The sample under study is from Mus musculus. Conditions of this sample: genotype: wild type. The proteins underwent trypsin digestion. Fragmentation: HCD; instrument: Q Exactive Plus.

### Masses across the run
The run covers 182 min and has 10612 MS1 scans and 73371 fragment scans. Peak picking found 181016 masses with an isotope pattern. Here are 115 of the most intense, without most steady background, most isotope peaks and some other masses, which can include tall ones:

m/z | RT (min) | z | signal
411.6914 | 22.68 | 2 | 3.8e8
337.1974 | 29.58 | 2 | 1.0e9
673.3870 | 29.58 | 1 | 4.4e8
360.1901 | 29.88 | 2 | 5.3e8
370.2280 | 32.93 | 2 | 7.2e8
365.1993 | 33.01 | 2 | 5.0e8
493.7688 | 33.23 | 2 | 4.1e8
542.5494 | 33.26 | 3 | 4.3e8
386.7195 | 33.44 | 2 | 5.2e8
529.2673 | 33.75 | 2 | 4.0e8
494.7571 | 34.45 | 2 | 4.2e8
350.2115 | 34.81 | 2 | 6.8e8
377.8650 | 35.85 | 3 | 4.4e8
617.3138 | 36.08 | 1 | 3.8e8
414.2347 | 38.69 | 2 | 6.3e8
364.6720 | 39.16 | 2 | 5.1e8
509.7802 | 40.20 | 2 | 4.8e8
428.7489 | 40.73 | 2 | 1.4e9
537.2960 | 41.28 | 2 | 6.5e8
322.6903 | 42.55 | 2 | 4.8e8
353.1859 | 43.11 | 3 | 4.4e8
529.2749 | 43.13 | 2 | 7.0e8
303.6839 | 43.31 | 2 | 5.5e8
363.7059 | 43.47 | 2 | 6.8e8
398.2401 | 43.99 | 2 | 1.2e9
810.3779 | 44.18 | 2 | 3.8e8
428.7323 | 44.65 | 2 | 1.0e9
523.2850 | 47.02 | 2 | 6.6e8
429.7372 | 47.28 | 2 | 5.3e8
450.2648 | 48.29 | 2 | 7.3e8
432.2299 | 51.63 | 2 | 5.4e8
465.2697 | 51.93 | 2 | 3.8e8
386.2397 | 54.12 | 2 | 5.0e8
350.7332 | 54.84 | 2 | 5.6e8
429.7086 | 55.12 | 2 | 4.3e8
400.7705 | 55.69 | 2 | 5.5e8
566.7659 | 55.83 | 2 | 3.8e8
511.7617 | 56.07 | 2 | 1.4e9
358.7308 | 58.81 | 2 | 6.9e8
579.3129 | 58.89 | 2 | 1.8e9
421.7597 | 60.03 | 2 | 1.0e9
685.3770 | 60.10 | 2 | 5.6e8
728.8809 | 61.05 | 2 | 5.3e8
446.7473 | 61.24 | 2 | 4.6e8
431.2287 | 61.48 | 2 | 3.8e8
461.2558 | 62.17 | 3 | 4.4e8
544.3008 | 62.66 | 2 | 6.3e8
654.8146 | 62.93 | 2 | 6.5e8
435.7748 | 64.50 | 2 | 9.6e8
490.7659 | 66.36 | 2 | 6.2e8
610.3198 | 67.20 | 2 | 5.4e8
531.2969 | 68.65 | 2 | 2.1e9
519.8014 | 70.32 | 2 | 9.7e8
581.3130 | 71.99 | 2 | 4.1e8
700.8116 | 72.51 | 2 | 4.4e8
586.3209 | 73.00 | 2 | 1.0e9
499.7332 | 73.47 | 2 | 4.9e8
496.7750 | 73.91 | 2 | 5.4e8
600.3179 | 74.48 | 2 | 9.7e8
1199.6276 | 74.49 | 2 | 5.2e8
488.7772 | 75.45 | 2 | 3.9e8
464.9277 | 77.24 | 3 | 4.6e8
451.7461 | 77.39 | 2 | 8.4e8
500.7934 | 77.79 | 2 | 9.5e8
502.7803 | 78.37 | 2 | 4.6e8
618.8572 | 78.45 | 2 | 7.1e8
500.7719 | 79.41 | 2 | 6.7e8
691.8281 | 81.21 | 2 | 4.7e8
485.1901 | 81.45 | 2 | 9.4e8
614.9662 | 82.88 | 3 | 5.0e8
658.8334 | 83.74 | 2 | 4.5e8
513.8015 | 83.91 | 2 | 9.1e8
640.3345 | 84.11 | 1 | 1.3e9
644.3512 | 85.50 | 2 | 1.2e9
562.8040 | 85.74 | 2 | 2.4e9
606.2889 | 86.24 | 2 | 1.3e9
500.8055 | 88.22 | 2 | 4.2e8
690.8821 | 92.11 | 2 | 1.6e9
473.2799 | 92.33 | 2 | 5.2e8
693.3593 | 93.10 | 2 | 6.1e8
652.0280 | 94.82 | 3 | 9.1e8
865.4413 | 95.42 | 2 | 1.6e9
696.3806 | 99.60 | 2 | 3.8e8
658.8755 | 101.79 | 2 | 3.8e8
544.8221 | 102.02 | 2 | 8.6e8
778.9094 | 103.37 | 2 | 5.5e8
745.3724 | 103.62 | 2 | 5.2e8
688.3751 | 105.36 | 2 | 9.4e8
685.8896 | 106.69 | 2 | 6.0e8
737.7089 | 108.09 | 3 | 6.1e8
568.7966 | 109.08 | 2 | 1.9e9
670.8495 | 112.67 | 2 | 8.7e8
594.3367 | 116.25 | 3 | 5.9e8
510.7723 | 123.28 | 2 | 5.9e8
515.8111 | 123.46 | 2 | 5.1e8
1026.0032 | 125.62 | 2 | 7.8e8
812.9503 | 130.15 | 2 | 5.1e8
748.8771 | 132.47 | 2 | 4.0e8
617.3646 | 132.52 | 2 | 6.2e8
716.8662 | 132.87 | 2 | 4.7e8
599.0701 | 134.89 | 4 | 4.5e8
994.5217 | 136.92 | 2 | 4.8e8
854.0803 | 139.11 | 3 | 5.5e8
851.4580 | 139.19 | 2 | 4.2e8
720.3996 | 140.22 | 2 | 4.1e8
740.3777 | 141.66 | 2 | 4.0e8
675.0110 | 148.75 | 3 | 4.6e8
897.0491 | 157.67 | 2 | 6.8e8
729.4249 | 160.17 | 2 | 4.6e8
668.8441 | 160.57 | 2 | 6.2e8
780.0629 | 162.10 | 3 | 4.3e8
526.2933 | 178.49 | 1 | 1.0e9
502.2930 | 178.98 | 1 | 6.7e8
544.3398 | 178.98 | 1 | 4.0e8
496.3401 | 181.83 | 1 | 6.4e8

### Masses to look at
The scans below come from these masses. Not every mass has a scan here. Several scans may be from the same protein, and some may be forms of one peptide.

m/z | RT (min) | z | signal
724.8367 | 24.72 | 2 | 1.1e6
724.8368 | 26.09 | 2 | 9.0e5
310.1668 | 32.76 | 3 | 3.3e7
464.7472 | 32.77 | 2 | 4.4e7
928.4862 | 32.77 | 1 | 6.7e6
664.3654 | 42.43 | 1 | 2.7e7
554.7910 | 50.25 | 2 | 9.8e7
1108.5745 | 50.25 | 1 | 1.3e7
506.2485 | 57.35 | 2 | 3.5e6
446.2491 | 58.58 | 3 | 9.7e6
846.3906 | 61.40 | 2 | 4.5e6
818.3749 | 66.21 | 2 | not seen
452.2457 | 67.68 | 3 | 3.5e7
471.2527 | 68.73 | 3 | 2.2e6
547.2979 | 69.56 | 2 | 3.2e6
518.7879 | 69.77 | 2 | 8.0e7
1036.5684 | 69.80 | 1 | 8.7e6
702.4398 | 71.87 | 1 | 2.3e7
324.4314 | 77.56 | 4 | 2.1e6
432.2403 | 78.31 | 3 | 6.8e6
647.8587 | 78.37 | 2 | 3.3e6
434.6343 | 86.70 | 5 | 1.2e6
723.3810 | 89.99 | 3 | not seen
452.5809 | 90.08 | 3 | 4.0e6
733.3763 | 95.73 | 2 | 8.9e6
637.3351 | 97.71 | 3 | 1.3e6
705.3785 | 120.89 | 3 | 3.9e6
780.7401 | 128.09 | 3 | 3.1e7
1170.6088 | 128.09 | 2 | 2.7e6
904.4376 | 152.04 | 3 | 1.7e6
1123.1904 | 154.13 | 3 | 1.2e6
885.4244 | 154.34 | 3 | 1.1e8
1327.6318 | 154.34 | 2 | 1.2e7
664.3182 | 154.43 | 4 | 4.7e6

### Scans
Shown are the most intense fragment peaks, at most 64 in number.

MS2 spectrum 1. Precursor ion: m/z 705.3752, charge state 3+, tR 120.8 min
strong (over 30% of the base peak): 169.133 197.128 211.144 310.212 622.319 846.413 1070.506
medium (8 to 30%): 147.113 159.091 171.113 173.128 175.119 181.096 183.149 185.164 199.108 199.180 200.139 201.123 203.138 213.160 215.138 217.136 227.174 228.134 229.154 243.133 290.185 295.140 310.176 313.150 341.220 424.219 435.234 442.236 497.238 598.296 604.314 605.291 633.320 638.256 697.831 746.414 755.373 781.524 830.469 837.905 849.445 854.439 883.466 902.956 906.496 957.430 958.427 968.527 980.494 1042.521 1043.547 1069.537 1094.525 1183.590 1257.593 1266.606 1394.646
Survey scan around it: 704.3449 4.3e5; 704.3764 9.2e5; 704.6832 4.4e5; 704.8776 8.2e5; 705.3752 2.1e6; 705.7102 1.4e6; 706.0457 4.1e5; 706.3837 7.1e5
Marked peaks:
y1 +K 147.113
y2 +Y 310.176
y3 +N 424.219
y5 +PT 622.319
y8 +GGI 849.445
y9 +M 980.494
y10 +N 1094.525
y11 +Y 1257.593
y12 +H 1394.646
y12²⁺ 697.831
y15²⁺ +PTV 846.413
y16²⁺ +L 902.956
b2 +IP 211.144
b3 +V 310.212
y5-H2O 604.314
y5-NH3 605.291
y15-NH3²⁺ 837.905
a2 183.149
internal GGI 228.134
internal PTN-H2O 295.140
internal PTN 313.150
internal PTVH 435.234
internal PTVHY 598.296
Assignment: IPVLPTVHYNMGGIPTNYK
Match confidence: 99%

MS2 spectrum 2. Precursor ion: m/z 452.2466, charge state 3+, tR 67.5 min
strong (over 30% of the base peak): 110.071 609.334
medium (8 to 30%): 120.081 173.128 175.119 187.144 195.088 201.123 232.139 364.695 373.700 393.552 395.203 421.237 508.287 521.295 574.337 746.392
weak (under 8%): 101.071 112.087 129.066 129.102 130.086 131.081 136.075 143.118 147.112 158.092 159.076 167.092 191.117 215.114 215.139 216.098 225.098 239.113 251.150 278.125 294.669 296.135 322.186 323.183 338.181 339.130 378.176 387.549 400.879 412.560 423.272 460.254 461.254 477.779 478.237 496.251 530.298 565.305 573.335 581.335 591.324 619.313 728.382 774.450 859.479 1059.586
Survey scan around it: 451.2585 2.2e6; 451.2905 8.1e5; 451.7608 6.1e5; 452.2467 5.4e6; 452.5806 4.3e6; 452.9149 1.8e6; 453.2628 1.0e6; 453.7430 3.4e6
Marked peaks:
y1 +R 175.119
y2 +G 232.139
y3 +Y 395.203
y4 +L 508.287
y7 +LHT 859.479
y9 +SL 1059.586
y9²⁺ 530.298
b2 +TG 159.076
b3 +H 296.135
b5 +SL 496.251
b6 +L 609.334
b7 +H 746.392
b7²⁺ 373.700
y1-NH3 158.092
y2-NH3 215.114
y3-NH3 378.176
y7-H2O²⁺ 421.237
y8-H2O²⁺ 477.779
y9-H2O²⁺ 521.295
b3-H2O 278.125
b5-H2O 478.237
b6-H2O 591.324
b7-H2O 728.382
b7-H2O²⁺ 364.695
a2 131.081
a6 581.335
internal GH-CO 167.092
internal SL-CO 173.128
internal TL-CO 187.144
internal GH 195.088
internal SL 201.123
internal TL 215.139
internal HS 225.098
internal HT 239.113
internal LH 251.150
internal HSL 338.181
imm H 110.071
imm R-NH3 112.087
imm Y 136.075
Assignment: TGHSLLHTLYGR
Match confidence: 99%

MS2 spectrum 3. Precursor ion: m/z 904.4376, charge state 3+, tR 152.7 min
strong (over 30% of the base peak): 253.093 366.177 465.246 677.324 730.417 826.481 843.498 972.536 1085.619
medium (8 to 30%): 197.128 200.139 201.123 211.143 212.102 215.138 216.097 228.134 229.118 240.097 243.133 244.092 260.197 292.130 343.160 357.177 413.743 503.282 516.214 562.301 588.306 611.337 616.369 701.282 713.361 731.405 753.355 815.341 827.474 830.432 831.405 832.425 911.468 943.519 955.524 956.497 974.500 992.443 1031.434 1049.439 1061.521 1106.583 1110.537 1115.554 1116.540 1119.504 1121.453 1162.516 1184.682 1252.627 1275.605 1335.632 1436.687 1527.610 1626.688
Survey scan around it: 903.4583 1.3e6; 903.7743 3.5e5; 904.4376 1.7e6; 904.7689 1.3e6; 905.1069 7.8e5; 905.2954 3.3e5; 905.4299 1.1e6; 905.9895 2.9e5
Marked peaks:
y8 826.481
y8²⁺ 413.743
y9 +E 955.524
y10 +C[Carbamidomethyl] 1115.554
y12 +GY 1335.632
y13 +T 1436.687
b7 815.341
b9 +FS 1049.439
b10 +L 1162.516
b11 +L 1275.605
b20²⁺ 1119.504
b9-H2O 1031.434
b9-H2O²⁺ 516.214
Assignment: H[Carbamidomethyl]GGEDYVFSLLTGYC[Carbamidomethyl]EPPTGVSLR
Match confidence: 25%
Next best: [Carbamidomethyl]-HGGEDYVFSLLTGYC[Carbamidomethyl]EPPTGVSLR [5%]

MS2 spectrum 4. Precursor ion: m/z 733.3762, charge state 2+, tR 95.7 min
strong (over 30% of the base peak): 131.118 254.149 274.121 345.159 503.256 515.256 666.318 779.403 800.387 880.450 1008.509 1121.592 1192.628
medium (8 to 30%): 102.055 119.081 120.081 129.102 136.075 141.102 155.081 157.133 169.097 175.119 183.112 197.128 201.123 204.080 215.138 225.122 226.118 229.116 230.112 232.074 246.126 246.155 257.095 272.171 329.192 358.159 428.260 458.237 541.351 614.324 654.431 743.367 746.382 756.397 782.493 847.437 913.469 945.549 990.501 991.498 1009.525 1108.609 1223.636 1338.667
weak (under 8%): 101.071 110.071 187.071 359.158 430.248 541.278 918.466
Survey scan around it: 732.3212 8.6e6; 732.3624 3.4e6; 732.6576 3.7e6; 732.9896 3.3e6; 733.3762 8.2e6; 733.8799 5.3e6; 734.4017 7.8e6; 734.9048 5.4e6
Marked peaks:
y1 +R 175.119
y2 +A 246.155
y5 +GAE 503.256
y6 +Y 666.318
y7 +I 779.403
y8 +T 880.450
y9 +Q 1008.509
y10 +L 1121.592
y11 +A 1192.628
b2 +LC[Carbamidomethyl] 274.121
b3 +A 345.159
b4 +L 458.237
y9-H2O 990.501
a2 246.126
a4 430.248
internal TI-H2O 197.128
internal C[Carbamidomethyl]A-CO 204.080
internal TI 215.138
internal QT 230.112
internal C[Carbamidomethyl]A 232.074
imm Q 101.071
imm E 102.055
imm Y 136.075
Assignment: LC[Carbamidomethyl]ALQTIYGAEAR
Match confidence: 99%

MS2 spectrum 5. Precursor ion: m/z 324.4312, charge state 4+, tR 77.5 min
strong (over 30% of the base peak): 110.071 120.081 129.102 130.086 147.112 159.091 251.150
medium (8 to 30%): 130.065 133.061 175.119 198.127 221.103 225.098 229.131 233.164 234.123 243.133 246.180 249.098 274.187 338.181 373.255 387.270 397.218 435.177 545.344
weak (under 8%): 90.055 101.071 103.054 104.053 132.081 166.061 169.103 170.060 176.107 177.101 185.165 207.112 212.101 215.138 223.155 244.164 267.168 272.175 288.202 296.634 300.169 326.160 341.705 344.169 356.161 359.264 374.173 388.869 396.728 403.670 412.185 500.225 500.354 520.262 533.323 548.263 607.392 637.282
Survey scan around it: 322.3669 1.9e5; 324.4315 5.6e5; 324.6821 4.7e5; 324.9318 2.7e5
Marked peaks:
y1 +K 147.112
y2 +V 246.180
y3 +L 359.264
y4 +W 545.344
y5²⁺ +H 341.705
b2 +LH 251.150
b3 +S 338.181
y1-H2O 129.102
y1-NH3 130.086
y6-NH3²⁺ 397.218
b4-H2O²⁺ 234.123
a2 223.155
internal HS 225.098
internal WL-CO 272.175
internal WL 300.169
internal HSFQ 500.225
imm Q 101.071
imm H 110.071
imm F 120.081
imm W 159.091
Assignment: LHSFQHWLVK
Match confidence: 99%

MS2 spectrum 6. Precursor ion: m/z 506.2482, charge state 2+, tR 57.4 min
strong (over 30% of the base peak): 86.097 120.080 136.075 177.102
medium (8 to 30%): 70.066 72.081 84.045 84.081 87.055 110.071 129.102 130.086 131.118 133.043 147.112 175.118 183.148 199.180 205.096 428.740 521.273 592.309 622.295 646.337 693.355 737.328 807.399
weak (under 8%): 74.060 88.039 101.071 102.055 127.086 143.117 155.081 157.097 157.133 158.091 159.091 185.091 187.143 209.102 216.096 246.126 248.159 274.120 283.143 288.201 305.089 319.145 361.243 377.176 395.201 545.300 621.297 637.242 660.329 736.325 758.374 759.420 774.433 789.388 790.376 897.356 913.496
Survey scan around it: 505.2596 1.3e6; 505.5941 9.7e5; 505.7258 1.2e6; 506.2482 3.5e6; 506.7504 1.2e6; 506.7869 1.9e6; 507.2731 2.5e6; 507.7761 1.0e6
Marked peaks:
y1 +K 147.112
y2 +T 248.159
y3 +L 361.243
y4 +C[Carbamidomethyl] 521.273
y5 +A 592.309
y6 +T 693.355
y7 +N 807.399
b2 +GF 205.096
y1-H2O 129.102
y1-NH3 130.086
y7-H2O 789.388
y7-NH3 790.376
y7-H2O²⁺ 395.201
a2 177.102
internal NT 216.096
internal C[Carbamidomethyl]L-CO 246.126
internal C[Carbamidomethyl]L 274.120
imm T 74.060
imm K-NH3 84.081
imm L/I 86.097
imm N 87.055
imm F 120.080
imm C(cam) 133.043
Assignment: GFNTAC[Carbamidomethyl]LTK
Match confidence: 99%

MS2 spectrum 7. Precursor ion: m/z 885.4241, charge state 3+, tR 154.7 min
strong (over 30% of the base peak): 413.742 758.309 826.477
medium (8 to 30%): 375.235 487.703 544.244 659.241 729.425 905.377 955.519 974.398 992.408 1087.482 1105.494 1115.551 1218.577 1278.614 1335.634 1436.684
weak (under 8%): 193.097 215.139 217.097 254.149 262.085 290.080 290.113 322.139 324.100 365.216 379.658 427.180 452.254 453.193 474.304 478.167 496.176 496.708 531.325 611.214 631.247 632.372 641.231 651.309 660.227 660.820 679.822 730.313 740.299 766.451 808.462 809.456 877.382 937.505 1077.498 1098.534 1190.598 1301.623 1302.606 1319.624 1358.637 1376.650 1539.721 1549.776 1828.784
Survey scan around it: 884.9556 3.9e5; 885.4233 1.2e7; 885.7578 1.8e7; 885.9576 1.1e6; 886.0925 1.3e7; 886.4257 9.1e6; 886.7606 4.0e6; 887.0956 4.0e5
Marked peaks:
y3 +SLR 375.235
y4 +V 474.304
y5 +G 531.325
y6 +T 632.372
y7 +P 729.425
y7²⁺ 365.216
y8 +P 826.477
y8²⁺ 413.742
y9 +E 955.519
y10 +C[Carbamidomethyl] 1115.551
y11 +Y 1278.614
y12 +G 1335.634
y13 +T 1436.684
y14 +L 1549.776
b5 496.176
b6 +Y 659.241
b7 +V 758.309
b7²⁺ 379.658
b8 +F 905.377
b8²⁺ 453.193
b9 +S 992.408
b9²⁺ 496.708
b10 +L 1105.494
b11 +L 1218.577
b12 +T 1319.624
b13 +G 1376.650
b14 +Y 1539.721
b16 +C[Carbamidomethyl]E 1828.784
y8-H2O 808.462
y8-NH3 809.456
y9-H2O 937.505
b5-H2O 478.167
b6-H2O 641.231
b7-H2O 740.299
b9-H2O 974.398
b9-H2O²⁺ 487.703
b10-H2O 1087.482
b10-H2O²⁺ 544.244
b12-H2O 1301.623
b12-H2O²⁺ 651.309
b13-H2O 1358.637
b13-H2O²⁺ 679.822
a6 631.247
a7 730.313
a8 877.382
a10 1077.498
internal LT 215.139
internal C[Carbamidomethyl]E-CO 262.085
internal C[Carbamidomethyl]E 290.080
internal TGY 322.139
internal YC[Carbamidomethyl] 324.100
Assignment: HGGEDYVFSLLTGYC[Carbamidomethyl]EPPTGVSLR
Match confidence: 99%

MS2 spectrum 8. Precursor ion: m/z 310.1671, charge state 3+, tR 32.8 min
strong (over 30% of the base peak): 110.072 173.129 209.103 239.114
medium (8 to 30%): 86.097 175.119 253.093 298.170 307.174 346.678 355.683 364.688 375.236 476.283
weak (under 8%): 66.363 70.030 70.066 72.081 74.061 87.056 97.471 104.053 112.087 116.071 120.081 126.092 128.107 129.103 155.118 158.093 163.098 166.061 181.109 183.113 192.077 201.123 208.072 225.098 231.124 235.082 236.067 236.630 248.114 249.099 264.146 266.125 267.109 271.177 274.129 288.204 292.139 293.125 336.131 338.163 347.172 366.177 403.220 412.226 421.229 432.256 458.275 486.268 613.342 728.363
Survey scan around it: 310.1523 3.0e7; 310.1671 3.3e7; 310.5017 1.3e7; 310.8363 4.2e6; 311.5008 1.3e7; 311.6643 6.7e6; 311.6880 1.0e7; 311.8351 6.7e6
Marked peaks:
y1 +R 175.119
y2 +I 288.204
y3 +S 375.236
y4 +T 476.283
y5 +H 613.342
y5²⁺ 307.174
y6 +D 728.363
y6²⁺ 364.688
y7²⁺ +L 421.229
b2 +SL 201.123
y1-NH3 158.093
y2-NH3 271.177
y4-H2O 458.275
y5-H2O²⁺ 298.170
y6-H2O²⁺ 355.683
y7-H2O²⁺ 412.226
b2-H2O 183.113
a2 173.129
internal DH-CO 225.098
internal HT 239.114
internal DH 253.093
internal LDH 366.177
imm T 74.061
imm L/I 86.097
imm H 110.072
imm R-NH3 112.087
Assignment: SLDHTSIR
Match confidence: 99%

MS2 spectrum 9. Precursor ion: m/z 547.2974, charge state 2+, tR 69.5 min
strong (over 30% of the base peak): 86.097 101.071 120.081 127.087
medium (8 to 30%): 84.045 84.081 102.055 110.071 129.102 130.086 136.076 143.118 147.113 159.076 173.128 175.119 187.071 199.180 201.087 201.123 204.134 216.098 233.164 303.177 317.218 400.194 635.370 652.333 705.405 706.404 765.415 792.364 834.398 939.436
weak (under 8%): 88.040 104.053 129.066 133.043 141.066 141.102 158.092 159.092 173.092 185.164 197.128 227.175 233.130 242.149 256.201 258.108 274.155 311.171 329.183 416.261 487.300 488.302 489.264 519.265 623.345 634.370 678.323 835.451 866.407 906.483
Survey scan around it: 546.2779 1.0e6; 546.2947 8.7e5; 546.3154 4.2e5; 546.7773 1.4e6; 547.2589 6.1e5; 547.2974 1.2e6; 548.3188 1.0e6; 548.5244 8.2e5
Marked peaks:
y1 +K 147.113
y4 +GD[Carbamidomethyl]L 489.264
y5 +Y 652.333
y6 +L 765.415
b2 +IS 201.123
b3 +Q 329.183
b7 834.398
y1-H2O 129.102
y1-NH3 130.086
b3-H2O 311.171
a2 173.128
imm Q-NH3 84.045
imm K-NH3 84.081
imm L/I 86.097
imm Q 101.071
imm Y 136.076
Assignment: ISQLYGD[Carbamidomethyl]LK
Match confidence: 40%

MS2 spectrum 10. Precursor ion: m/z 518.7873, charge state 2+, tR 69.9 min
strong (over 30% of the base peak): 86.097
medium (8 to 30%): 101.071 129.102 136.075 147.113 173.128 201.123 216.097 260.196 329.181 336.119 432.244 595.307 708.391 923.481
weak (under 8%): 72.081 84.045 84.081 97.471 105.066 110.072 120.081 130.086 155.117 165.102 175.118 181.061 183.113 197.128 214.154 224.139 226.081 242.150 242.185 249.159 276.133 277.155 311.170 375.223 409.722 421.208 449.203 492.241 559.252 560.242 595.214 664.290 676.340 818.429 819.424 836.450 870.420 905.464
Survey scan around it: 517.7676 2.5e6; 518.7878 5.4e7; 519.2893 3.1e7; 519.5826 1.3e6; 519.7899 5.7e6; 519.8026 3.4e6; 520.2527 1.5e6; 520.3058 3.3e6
Marked peaks:
y1 +K 147.113
y2 +L 260.196
y3 +D 375.223
y4 +G 432.244
y5 +Y 595.307
y6 +L 708.391
y7 +Q 836.450
y8 +S 923.481
b2 +IS 201.123
b3 +Q 329.181
y1-H2O 129.102
y1-NH3 130.086
y2-H2O 242.185
y7-NH3 819.424
y7-H2O²⁺ 409.722
y8-H2O 905.464
b2-H2O 183.113
b3-H2O 311.170
a2 173.128
internal QL-CO 214.154
internal SQ 216.097
internal QL 242.150
internal LY-CO 249.159
internal LY 277.155
internal YGD 336.119
internal LYGD 449.203
internal SQLY 492.241
imm Q-NH3 84.045
imm K-NH3 84.081
imm L/I 86.097
imm Q 101.071
imm Y 136.075
Assignment: ISQLYGDLK
Match confidence: 99%

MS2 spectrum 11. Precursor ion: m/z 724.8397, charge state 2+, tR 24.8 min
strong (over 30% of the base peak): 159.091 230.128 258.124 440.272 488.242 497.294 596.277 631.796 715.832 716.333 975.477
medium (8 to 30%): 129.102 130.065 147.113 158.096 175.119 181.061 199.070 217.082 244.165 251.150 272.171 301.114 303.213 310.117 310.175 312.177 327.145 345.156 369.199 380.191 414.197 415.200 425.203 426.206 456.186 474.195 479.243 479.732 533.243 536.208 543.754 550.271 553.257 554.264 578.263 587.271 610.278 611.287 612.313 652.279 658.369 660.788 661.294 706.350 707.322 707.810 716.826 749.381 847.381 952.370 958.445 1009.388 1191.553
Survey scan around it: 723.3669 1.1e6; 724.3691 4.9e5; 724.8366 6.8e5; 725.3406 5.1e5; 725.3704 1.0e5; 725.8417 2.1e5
Marked peaks:
y1 +K 147.113
y2 +R 303.213
y3 +H[Carbamidomethyl] 497.294
y5 +HD 749.381
y7 +PE 975.477
y7²⁺ 488.242
y9 +SE 1191.553
y9²⁺ 596.277
y10²⁺ +A 631.796
b2 +WA 258.124
b3 +S 345.156
b4 +E 474.195
b8 952.370
y1-H2O 129.102
y7-NH3 958.445
y7-NH3²⁺ 479.732
y8-H2O²⁺ 543.754
y9-H2O²⁺ 587.271
b3-H2O 327.145
b4-H2O 456.186
a2 230.128
precursor-H2O²⁺ 715.832
internal SE-H2O 199.070
internal SE 217.082
internal DH[Carbamidomethyl] 310.117
imm W 159.091
precursor-H2O²⁺ M+1 716.333
Assignment: WASEPEHDH[Carbamidomethyl]RK
Match confidence: 60%
Next best: WASEPEH[Carbamidomethyl]DHRK [5%]; WASEPEHD[Carbamidomethyl]HRK [5%]

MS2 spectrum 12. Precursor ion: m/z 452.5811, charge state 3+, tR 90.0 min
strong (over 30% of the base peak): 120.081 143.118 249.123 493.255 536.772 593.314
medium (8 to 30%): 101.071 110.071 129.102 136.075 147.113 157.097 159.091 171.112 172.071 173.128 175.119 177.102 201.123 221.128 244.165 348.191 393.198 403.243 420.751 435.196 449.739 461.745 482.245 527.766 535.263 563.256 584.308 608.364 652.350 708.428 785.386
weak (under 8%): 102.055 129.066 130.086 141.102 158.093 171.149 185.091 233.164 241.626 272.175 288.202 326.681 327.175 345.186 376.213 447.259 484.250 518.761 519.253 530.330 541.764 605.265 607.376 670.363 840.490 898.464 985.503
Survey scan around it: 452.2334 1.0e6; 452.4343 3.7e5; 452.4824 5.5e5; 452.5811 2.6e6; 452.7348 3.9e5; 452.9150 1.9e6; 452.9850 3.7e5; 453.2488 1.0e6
Marked peaks:
y1 +R 175.119
y2 +I 288.202
y5 +H[Carbamidomethyl]TS 670.363
y6 +D 785.386
y6²⁺ 393.198
y7 +L 898.464
y7²⁺ 449.739
y8 +S 985.503
y8²⁺ 493.255
y9²⁺ +S 536.772
y10²⁺ +L 593.314
b2 +GL 171.112
y1-NH3 158.093
y5-H2O 652.350
y5-H2O²⁺ 326.681
y5-NH3²⁺ 327.175
y8-H2O²⁺ 484.250
y9-H2O²⁺ 527.766
y10-H2O²⁺ 584.308
b9-H2O²⁺ 482.245
a2 143.118
internal LS-CO 173.128
internal LS 201.123
imm H 110.071
Assignment: GLLSSLDH[Carbamidomethyl]TSIR
Match confidence: 70%

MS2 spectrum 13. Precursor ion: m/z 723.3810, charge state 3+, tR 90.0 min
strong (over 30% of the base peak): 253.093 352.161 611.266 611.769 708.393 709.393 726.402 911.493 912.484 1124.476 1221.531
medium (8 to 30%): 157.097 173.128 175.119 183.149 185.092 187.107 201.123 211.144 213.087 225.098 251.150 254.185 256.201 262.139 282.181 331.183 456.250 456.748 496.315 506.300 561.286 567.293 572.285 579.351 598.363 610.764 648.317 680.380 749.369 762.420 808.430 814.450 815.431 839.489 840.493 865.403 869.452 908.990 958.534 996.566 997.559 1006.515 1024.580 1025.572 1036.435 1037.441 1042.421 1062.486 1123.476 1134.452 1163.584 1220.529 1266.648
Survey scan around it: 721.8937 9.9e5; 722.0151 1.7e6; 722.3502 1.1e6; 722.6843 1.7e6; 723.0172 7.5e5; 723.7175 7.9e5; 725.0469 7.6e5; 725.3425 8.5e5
Marked peaks:
y1 +R 175.119
y7 815.431
y8 +P 912.484
y8²⁺ 456.748
y9 +L 1025.572
y15²⁺ 908.990
y16²⁺ +V 958.534
b2 +DH 253.093
b3 +V 352.161
b7 869.452
b8 +H 1006.515
b9²⁺ +H 572.285
a2 225.098
Assignment: DHVYLQLHHLPPEQ[Deamidated]LATR
Match confidence: 80%

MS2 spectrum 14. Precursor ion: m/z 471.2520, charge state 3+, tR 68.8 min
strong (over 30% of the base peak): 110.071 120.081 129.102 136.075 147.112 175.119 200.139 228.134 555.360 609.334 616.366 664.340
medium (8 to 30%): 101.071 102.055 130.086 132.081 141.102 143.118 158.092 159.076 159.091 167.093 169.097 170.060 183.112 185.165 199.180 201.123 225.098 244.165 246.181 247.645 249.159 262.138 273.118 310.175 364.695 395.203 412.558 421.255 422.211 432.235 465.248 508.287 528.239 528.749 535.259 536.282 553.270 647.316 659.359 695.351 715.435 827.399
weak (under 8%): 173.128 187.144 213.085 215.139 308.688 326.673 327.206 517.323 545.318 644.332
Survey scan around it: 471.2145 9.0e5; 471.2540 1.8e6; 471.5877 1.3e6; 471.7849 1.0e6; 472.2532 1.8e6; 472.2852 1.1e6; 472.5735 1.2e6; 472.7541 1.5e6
Marked peaks:
y1 +R 175.119
y3 +YG 395.203
y4 +L 508.287
y5 +T 609.334
b2 +TG 159.076
b5 +H[Carbamidomethyl]SL 553.270
y1-NH3 158.092
y6-H2O²⁺ 364.695
b5-H2O 535.259
precursor-H2O³⁺ 465.248
imm H 110.071
imm Y 136.075
Assignment: TGH[Carbamidomethyl]SLLHTLYGR
Match confidence: 45%
Next best: [Carbamidomethyl]-TGHSLLHTLYGR [25%]

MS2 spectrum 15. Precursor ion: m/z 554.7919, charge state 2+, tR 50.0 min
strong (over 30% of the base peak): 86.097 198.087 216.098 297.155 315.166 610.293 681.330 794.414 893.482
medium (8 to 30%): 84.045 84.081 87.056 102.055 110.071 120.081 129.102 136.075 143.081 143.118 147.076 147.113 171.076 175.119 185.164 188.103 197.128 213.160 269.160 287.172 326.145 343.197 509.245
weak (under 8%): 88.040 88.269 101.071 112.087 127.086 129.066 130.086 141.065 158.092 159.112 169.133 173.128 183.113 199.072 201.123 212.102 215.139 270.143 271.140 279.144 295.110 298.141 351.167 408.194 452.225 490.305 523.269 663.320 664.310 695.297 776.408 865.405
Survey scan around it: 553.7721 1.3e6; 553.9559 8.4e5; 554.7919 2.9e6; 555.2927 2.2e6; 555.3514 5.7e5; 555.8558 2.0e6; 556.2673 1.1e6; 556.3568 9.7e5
Marked peaks:
y1 +R 175.119
y4 +GYG 452.225
y5 +G 509.245
y6 +T 610.293
y7 +A 681.330
y8 +I 794.414
y9 +V 893.482
b2 +NT 216.098
b3 +V 315.166
y1-NH3 158.092
y7-H2O 663.320
y7-NH3 664.310
y8-H2O 776.408
b2-H2O 198.087
b2-NH3 199.072
b3-H2O 297.155
b3-NH3 298.141
a1 87.056
a2 188.103
a3 287.172
internal TV-CO 173.128
internal TV-H2O 183.113
internal VI-CO 185.164
internal TV 201.123
internal VI 213.160
internal IATG 343.197
imm L/I 86.097
imm R-NH3 112.087
imm Y 136.075
Assignment: NTVIATGGYGR
Match confidence: 99%

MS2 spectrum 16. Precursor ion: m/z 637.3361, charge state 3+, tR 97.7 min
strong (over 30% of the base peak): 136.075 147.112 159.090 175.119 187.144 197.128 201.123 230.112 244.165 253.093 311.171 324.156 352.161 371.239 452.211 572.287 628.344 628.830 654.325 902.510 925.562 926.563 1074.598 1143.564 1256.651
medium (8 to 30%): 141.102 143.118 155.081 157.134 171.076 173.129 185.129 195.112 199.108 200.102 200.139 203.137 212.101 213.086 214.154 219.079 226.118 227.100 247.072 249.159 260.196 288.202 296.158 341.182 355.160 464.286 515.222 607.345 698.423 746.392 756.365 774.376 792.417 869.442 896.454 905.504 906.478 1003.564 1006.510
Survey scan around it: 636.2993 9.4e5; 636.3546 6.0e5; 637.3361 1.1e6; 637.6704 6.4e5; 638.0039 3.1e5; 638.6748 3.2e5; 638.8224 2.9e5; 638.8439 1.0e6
Marked peaks:
y2 +LA 203.137
b2 +DH 253.093
b3 +V 352.161
b4 +Y 515.222
b6 +LQ 756.365
b7 +L 869.442
b8 +H 1006.510
b9 +H 1143.564
b9²⁺ 572.287
b10 +L 1256.651
b10²⁺ 628.830
y2-H2O 185.129
internal PPE 324.156
internal PEQ 355.160
internal PPEQ 452.211
imm Y 136.075
Assignment: DHVYLQLHHLPPEQLA
Match confidence: 99%

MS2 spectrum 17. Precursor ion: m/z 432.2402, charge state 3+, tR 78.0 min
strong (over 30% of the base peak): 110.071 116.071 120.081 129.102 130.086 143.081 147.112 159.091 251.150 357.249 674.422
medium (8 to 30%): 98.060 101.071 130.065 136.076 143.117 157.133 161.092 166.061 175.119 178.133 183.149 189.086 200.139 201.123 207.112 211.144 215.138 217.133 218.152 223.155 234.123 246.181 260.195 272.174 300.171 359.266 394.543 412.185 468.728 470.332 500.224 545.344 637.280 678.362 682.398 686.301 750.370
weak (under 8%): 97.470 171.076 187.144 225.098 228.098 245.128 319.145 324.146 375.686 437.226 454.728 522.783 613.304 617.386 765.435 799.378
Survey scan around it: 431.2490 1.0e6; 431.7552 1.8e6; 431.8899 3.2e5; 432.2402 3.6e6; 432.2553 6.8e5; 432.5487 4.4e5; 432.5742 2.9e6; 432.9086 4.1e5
Same neutral mass as scan 5, at another charge. Recurring here: that scan's b2, y1, y2, y3 and y4.
Marked peaks:
y1 +K 147.112
y2 +V 246.181
y3 +L 359.266
y4 +W 545.344
y5 +H 682.398
y8²⁺ +SFQ 522.783
y9³⁺ +H 394.543
b2 +LH 251.150
b5 +SFQ 613.304
b6 +H 750.370
b6²⁺ 375.686
b7²⁺ +W 468.728
y1-H2O 129.102
y1-NH3 130.086
b4-H2O²⁺ 234.123
a2 223.155
internal HS 225.098
internal WL-CO 272.174
internal WL 300.171
internal HW 324.146
internal HWL 437.226
internal HSFQ 500.224
imm Q 101.071
imm H 110.071
imm F 120.081
imm W 159.091
Assignment: LHSFQHWLVK
Match confidence: 99%

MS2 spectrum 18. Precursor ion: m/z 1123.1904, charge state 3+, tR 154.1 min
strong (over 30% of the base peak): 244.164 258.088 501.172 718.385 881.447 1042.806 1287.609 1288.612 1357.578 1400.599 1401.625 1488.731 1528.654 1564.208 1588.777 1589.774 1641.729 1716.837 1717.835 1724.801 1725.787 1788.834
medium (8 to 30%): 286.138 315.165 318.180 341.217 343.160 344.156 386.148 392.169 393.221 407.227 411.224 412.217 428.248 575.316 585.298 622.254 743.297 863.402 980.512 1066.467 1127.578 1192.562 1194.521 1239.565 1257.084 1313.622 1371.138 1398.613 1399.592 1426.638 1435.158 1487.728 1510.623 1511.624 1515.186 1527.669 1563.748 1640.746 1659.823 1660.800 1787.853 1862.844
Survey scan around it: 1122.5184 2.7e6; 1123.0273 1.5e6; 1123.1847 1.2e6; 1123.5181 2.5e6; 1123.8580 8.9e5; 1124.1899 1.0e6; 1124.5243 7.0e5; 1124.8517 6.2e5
Marked peaks: no ion series assigned
Assignment: unknown

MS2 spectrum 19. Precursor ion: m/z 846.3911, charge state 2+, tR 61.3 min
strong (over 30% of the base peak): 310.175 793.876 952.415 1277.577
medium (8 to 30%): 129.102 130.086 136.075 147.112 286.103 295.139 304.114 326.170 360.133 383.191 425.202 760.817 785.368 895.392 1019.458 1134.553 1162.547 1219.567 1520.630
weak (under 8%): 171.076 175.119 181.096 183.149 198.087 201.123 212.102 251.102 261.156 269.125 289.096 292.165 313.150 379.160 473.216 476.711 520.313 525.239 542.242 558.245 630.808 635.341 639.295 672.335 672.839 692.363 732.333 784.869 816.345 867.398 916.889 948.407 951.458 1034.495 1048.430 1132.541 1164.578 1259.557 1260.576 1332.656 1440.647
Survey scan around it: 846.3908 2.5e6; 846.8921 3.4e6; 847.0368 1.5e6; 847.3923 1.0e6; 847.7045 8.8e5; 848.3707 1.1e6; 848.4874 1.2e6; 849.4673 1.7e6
Marked peaks:
y1 +K 147.112
y9 1019.458
y10 +I 1132.541
y11 +S 1219.567
y12 +L 1332.656
b2 +[Carbamidomethyl]-AC[Carbamidomethyl] 289.096
b3 +A 360.133
b4 +L 473.216
y1-H2O 129.102
y1-NH3 130.086
b5-H2O 542.242
b11-NH3 1259.557
Assignment: [Carbamidomethyl]-AC[Carbamidomethyl]ALSIAESC[Carbamidomethyl]RPGDK
Match confidence: 35%

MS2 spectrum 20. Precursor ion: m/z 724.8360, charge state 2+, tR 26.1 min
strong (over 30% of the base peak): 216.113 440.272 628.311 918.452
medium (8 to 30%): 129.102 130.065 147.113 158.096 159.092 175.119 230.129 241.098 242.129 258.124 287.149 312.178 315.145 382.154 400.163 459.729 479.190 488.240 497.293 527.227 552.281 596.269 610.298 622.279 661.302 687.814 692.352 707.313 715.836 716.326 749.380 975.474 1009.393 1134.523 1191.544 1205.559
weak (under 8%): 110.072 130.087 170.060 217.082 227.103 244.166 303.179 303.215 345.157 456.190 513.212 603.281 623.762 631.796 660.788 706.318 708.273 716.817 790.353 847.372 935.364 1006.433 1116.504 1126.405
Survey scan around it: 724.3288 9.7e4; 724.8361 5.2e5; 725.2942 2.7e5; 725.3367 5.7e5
Marked peaks:
y1 +K 147.113
y2 +R 303.215
y3 +H 440.272
y5 +H[Carbamidomethyl]D 749.380
y7 +PE 975.474
y7²⁺ 488.240
y9 +SE 1191.544
y9²⁺ 596.269
y10²⁺ +A 631.796
b2 +WA 258.124
b3 +S 345.157
b8 1009.393
y1-H2O 129.102
y1-NH3 130.087
b4-H2O 456.190
a2 230.129
precursor-H2O²⁺ 715.836
precursor-NH3²⁺ 716.326
imm H 110.072
imm W 159.092
Assignment: WASEPEH[Carbamidomethyl]DHRK
Match confidence: 55%
Next best: WASEPEHD[Carbamidomethyl]HRK [5%]; WASEPEHDH[Carbamidomethyl]RK [5%]

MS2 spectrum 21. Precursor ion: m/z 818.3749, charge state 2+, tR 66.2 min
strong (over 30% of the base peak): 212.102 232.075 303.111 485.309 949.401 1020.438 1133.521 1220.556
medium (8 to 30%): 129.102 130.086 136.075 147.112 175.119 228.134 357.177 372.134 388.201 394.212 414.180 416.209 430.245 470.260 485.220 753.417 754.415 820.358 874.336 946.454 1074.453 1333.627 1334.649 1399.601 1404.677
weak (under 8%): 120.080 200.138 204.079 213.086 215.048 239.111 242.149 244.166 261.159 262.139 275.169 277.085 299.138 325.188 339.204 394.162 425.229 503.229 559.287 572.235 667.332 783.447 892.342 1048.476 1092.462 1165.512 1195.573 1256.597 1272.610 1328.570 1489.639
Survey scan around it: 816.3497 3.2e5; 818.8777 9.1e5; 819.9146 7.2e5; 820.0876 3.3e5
Marked peaks:
y1 +K 147.112
y2 +D 262.139
y4 +PG 416.209
y7 +SC[Carbamidomethyl]R[Deamidated] 820.358
y8 +E 949.401
y9 +A 1020.438
y10 +I 1133.521
y12 +LS 1333.627
y13 +A 1404.677
b2 +AC[Carbamidomethyl] 232.075
b3 +A 303.111
b5 +LS 503.229
b14 1489.639
y1-H2O 129.102
y1-NH3 130.086
b5-H2O 485.220
a2 204.079
Assignment: AC[Carbamidomethyl]ALSIAESC[Carbamidomethyl]R[Deamidated]PGDK
Match confidence: 75%

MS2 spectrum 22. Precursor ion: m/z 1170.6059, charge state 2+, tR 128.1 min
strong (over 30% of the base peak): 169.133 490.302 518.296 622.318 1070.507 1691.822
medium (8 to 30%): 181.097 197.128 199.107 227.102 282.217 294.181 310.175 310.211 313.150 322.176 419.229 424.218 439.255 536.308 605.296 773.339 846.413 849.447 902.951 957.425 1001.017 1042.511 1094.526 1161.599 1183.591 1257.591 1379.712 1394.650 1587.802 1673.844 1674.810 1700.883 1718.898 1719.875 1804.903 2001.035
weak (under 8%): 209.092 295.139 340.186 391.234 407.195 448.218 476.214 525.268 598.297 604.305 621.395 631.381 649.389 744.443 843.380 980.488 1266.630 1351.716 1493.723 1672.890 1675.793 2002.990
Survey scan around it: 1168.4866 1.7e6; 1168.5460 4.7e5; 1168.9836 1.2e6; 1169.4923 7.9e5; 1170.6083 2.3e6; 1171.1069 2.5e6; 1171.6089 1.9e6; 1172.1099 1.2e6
Against scan 1, the neutral mass is about 226.09 Da heavier. Shared peaks include scan 1's y5, y8, y9, y10, y11, y12, y15²⁺ and y16²⁺. Shifted by that mass: scan 1's b3 to 536.308 (b5 here).
Marked peaks:
y2 +YK 310.175
y3 +N 424.218
y4 +T 525.268
y5 +P 622.318
y8 +GGI 849.447
y9 +M 980.488
y10 +N 1094.526
y11 +Y 1257.591
y12 +H 1394.650
y13 +V 1493.723
y15 +PT 1691.822
y15²⁺ 846.413
y16 +L 1804.903
y16²⁺ 902.951
y18 +PV 2001.035
y18²⁺ 1001.017
b2 +EP 227.102
b3 +I 340.186
b5 +PV 536.308
b6 +L 649.389
b16 1718.898
y3-NH3 407.195
y5-H2O 604.305
y5-NH3 605.296
y15-NH3 1674.810
b2-H2O 209.092
b3-H2O 322.176
b4-H2O 419.229
b5-H2O 518.296
b6-H2O 631.381
b15-H2O 1587.802
b16-H2O 1700.883
a2 199.107
a6 621.395
precursor-H2O²⁺ 1161.599
internal PV-CO 169.133
internal PV 197.128
internal PTN-H2O 295.139
internal IPV 310.211
internal PTN 313.150
internal PTNY 476.214
internal PTVHY 598.297
Assignment: EPIPVLPTVHYNMGGIPTNYK
Match confidence: 99%

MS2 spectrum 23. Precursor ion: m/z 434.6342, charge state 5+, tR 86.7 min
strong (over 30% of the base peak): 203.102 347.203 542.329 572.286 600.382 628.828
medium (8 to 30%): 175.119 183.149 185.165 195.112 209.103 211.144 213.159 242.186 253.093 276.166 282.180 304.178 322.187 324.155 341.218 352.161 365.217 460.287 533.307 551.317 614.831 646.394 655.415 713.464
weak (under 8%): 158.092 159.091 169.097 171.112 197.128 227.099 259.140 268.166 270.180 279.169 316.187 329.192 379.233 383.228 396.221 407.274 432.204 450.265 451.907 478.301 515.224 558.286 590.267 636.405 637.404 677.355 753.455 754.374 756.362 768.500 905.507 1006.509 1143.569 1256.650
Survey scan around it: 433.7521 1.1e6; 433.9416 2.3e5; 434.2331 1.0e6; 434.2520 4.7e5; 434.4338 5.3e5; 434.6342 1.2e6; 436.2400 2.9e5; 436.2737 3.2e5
Marked peaks:
y1 +R 175.119
y2 +T 276.166
y3 +A 347.203
y4 +L 460.287
b2 +DH 253.093
b3 +V 352.161
b4 +Y 515.224
b6 +LQ 756.362
b8 +LH 1006.509
b9 +H 1143.569
b9²⁺ 572.286
b10 +L 1256.650
b10²⁺ 628.828
b11²⁺ +P 677.355
b11³⁺ 451.907
y1-NH3 158.092
y2-NH3 259.140
y3-H2O 329.192
internal PPE 324.155
Assignment: DHVYLQLHHLPPEQLATR as its M+2 isotope
Match confidence: 95%

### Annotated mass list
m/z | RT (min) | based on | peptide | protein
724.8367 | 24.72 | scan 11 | WASEPEHDH[Carbamidomethyl]RK (uncertain) | Cyc1, if the peptide is right
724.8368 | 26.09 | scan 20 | WASEPEH[Carbamidomethyl]DHRK (uncertain) | Cyc1, if the peptide is right
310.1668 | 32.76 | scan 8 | SLDHTSIR | Cyc1
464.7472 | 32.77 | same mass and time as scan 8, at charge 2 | SLDHTSIR | Cyc1
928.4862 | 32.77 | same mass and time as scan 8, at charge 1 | SLDHTSIR | Cyc1
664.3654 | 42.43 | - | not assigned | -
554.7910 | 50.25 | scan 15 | NTVIATGGYGR | Sdha
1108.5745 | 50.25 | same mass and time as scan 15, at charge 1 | NTVIATGGYGR | Sdha
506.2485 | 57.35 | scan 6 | GFNTAC[Carbamidomethyl]LTK | Sdha
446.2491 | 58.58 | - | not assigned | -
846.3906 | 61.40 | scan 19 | [Carbamidomethyl]-AC[Carbamidomethyl]ALSIAESC[Carbamidomethyl]RPGDK (only a guess) | Sdha, if the peptide is right
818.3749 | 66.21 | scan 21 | AC[Carbamidomethyl]ALSIAESC[Carbamidomethyl]R[Deamidated]PGDK (uncertain) | Sdha, if the peptide is right
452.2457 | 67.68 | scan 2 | TGHSLLHTLYGR | Sdha
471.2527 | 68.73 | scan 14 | TGH[Carbamidomethyl]SLLHTLYGR (only a guess) | Sdha, if the peptide is right
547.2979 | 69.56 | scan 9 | ISQLYGD[Carbamidomethyl]LK (only a guess) | Sdha, if the peptide is right
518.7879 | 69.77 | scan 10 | ISQLYGDLK | Sdha
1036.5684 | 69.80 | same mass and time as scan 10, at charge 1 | ISQLYGDLK | Sdha
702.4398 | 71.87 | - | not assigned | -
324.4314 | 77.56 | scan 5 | LHSFQHWLVK | Mtatp6
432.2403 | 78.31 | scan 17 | LHSFQHWLVK | Mtatp6
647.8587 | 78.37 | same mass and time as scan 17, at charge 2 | LHSFQHWLVK | Mtatp6
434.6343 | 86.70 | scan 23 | DHVYLQLHHLPPEQLATR as its M+2 isotope | Sdha
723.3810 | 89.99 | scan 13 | DHVYLQLHHLPPEQ[Deamidated]LATR (uncertain) | Sdha, if the peptide is right
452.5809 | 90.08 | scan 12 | GLLSSLDH[Carbamidomethyl]TSIR (uncertain) | Cyc1, if the peptide is right
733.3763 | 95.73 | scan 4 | LC[Carbamidomethyl]ALQTIYGAEAR | Sdha
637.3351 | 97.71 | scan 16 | DHVYLQLHHLPPEQLA | Sdha
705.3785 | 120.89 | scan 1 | IPVLPTVHYNMGGIPTNYK | Sdha
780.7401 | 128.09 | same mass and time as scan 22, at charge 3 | EPIPVLPTVHYNMGGIPTNYK | Sdha
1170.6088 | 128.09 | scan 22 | EPIPVLPTVHYNMGGIPTNYK | Sdha
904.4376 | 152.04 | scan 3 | H[Carbamidomethyl]GGEDYVFSLLTGYC[Carbamidomethyl]EPPTGVSLR (only a guess) | Cyc1, if the peptide is right
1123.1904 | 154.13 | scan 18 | not assigned | -
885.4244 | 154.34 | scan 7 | HGGEDYVFSLLTGYC[Carbamidomethyl]EPPTGVSLR | Cyc1
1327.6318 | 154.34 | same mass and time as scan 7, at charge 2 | HGGEDYVFSLLTGYC[Carbamidomethyl]EPPTGVSLR | Cyc1
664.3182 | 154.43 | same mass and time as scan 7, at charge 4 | HGGEDYVFSLLTGYC[Carbamidomethyl]EPPTGVSLR | Cyc1

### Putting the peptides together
- Scans 1, 2, 4, 6, 10, 15, 16, 22 and 23: 9 peptides of Succinate dehydrogenase [ubiquinone] flavoprotein subunit, mitochondrial (Sdha, Q8K2B3). These scans cover residues 84-92, 196-207, 251-261, 362-379, 398-418, 539-547 and 573-585 of its 664 residues. Scans 9, 13, 14, 19 and 21 may belong here too.
- Scans 7 and 8: 2 peptides of Cytochrome c1, heme protein, mitochondrial (Cyc1, Q9D0M3). These scans cover residues 104-111 and 205-228 of its 325 residues. Scans 3, 11, 12 and 20 may belong here too.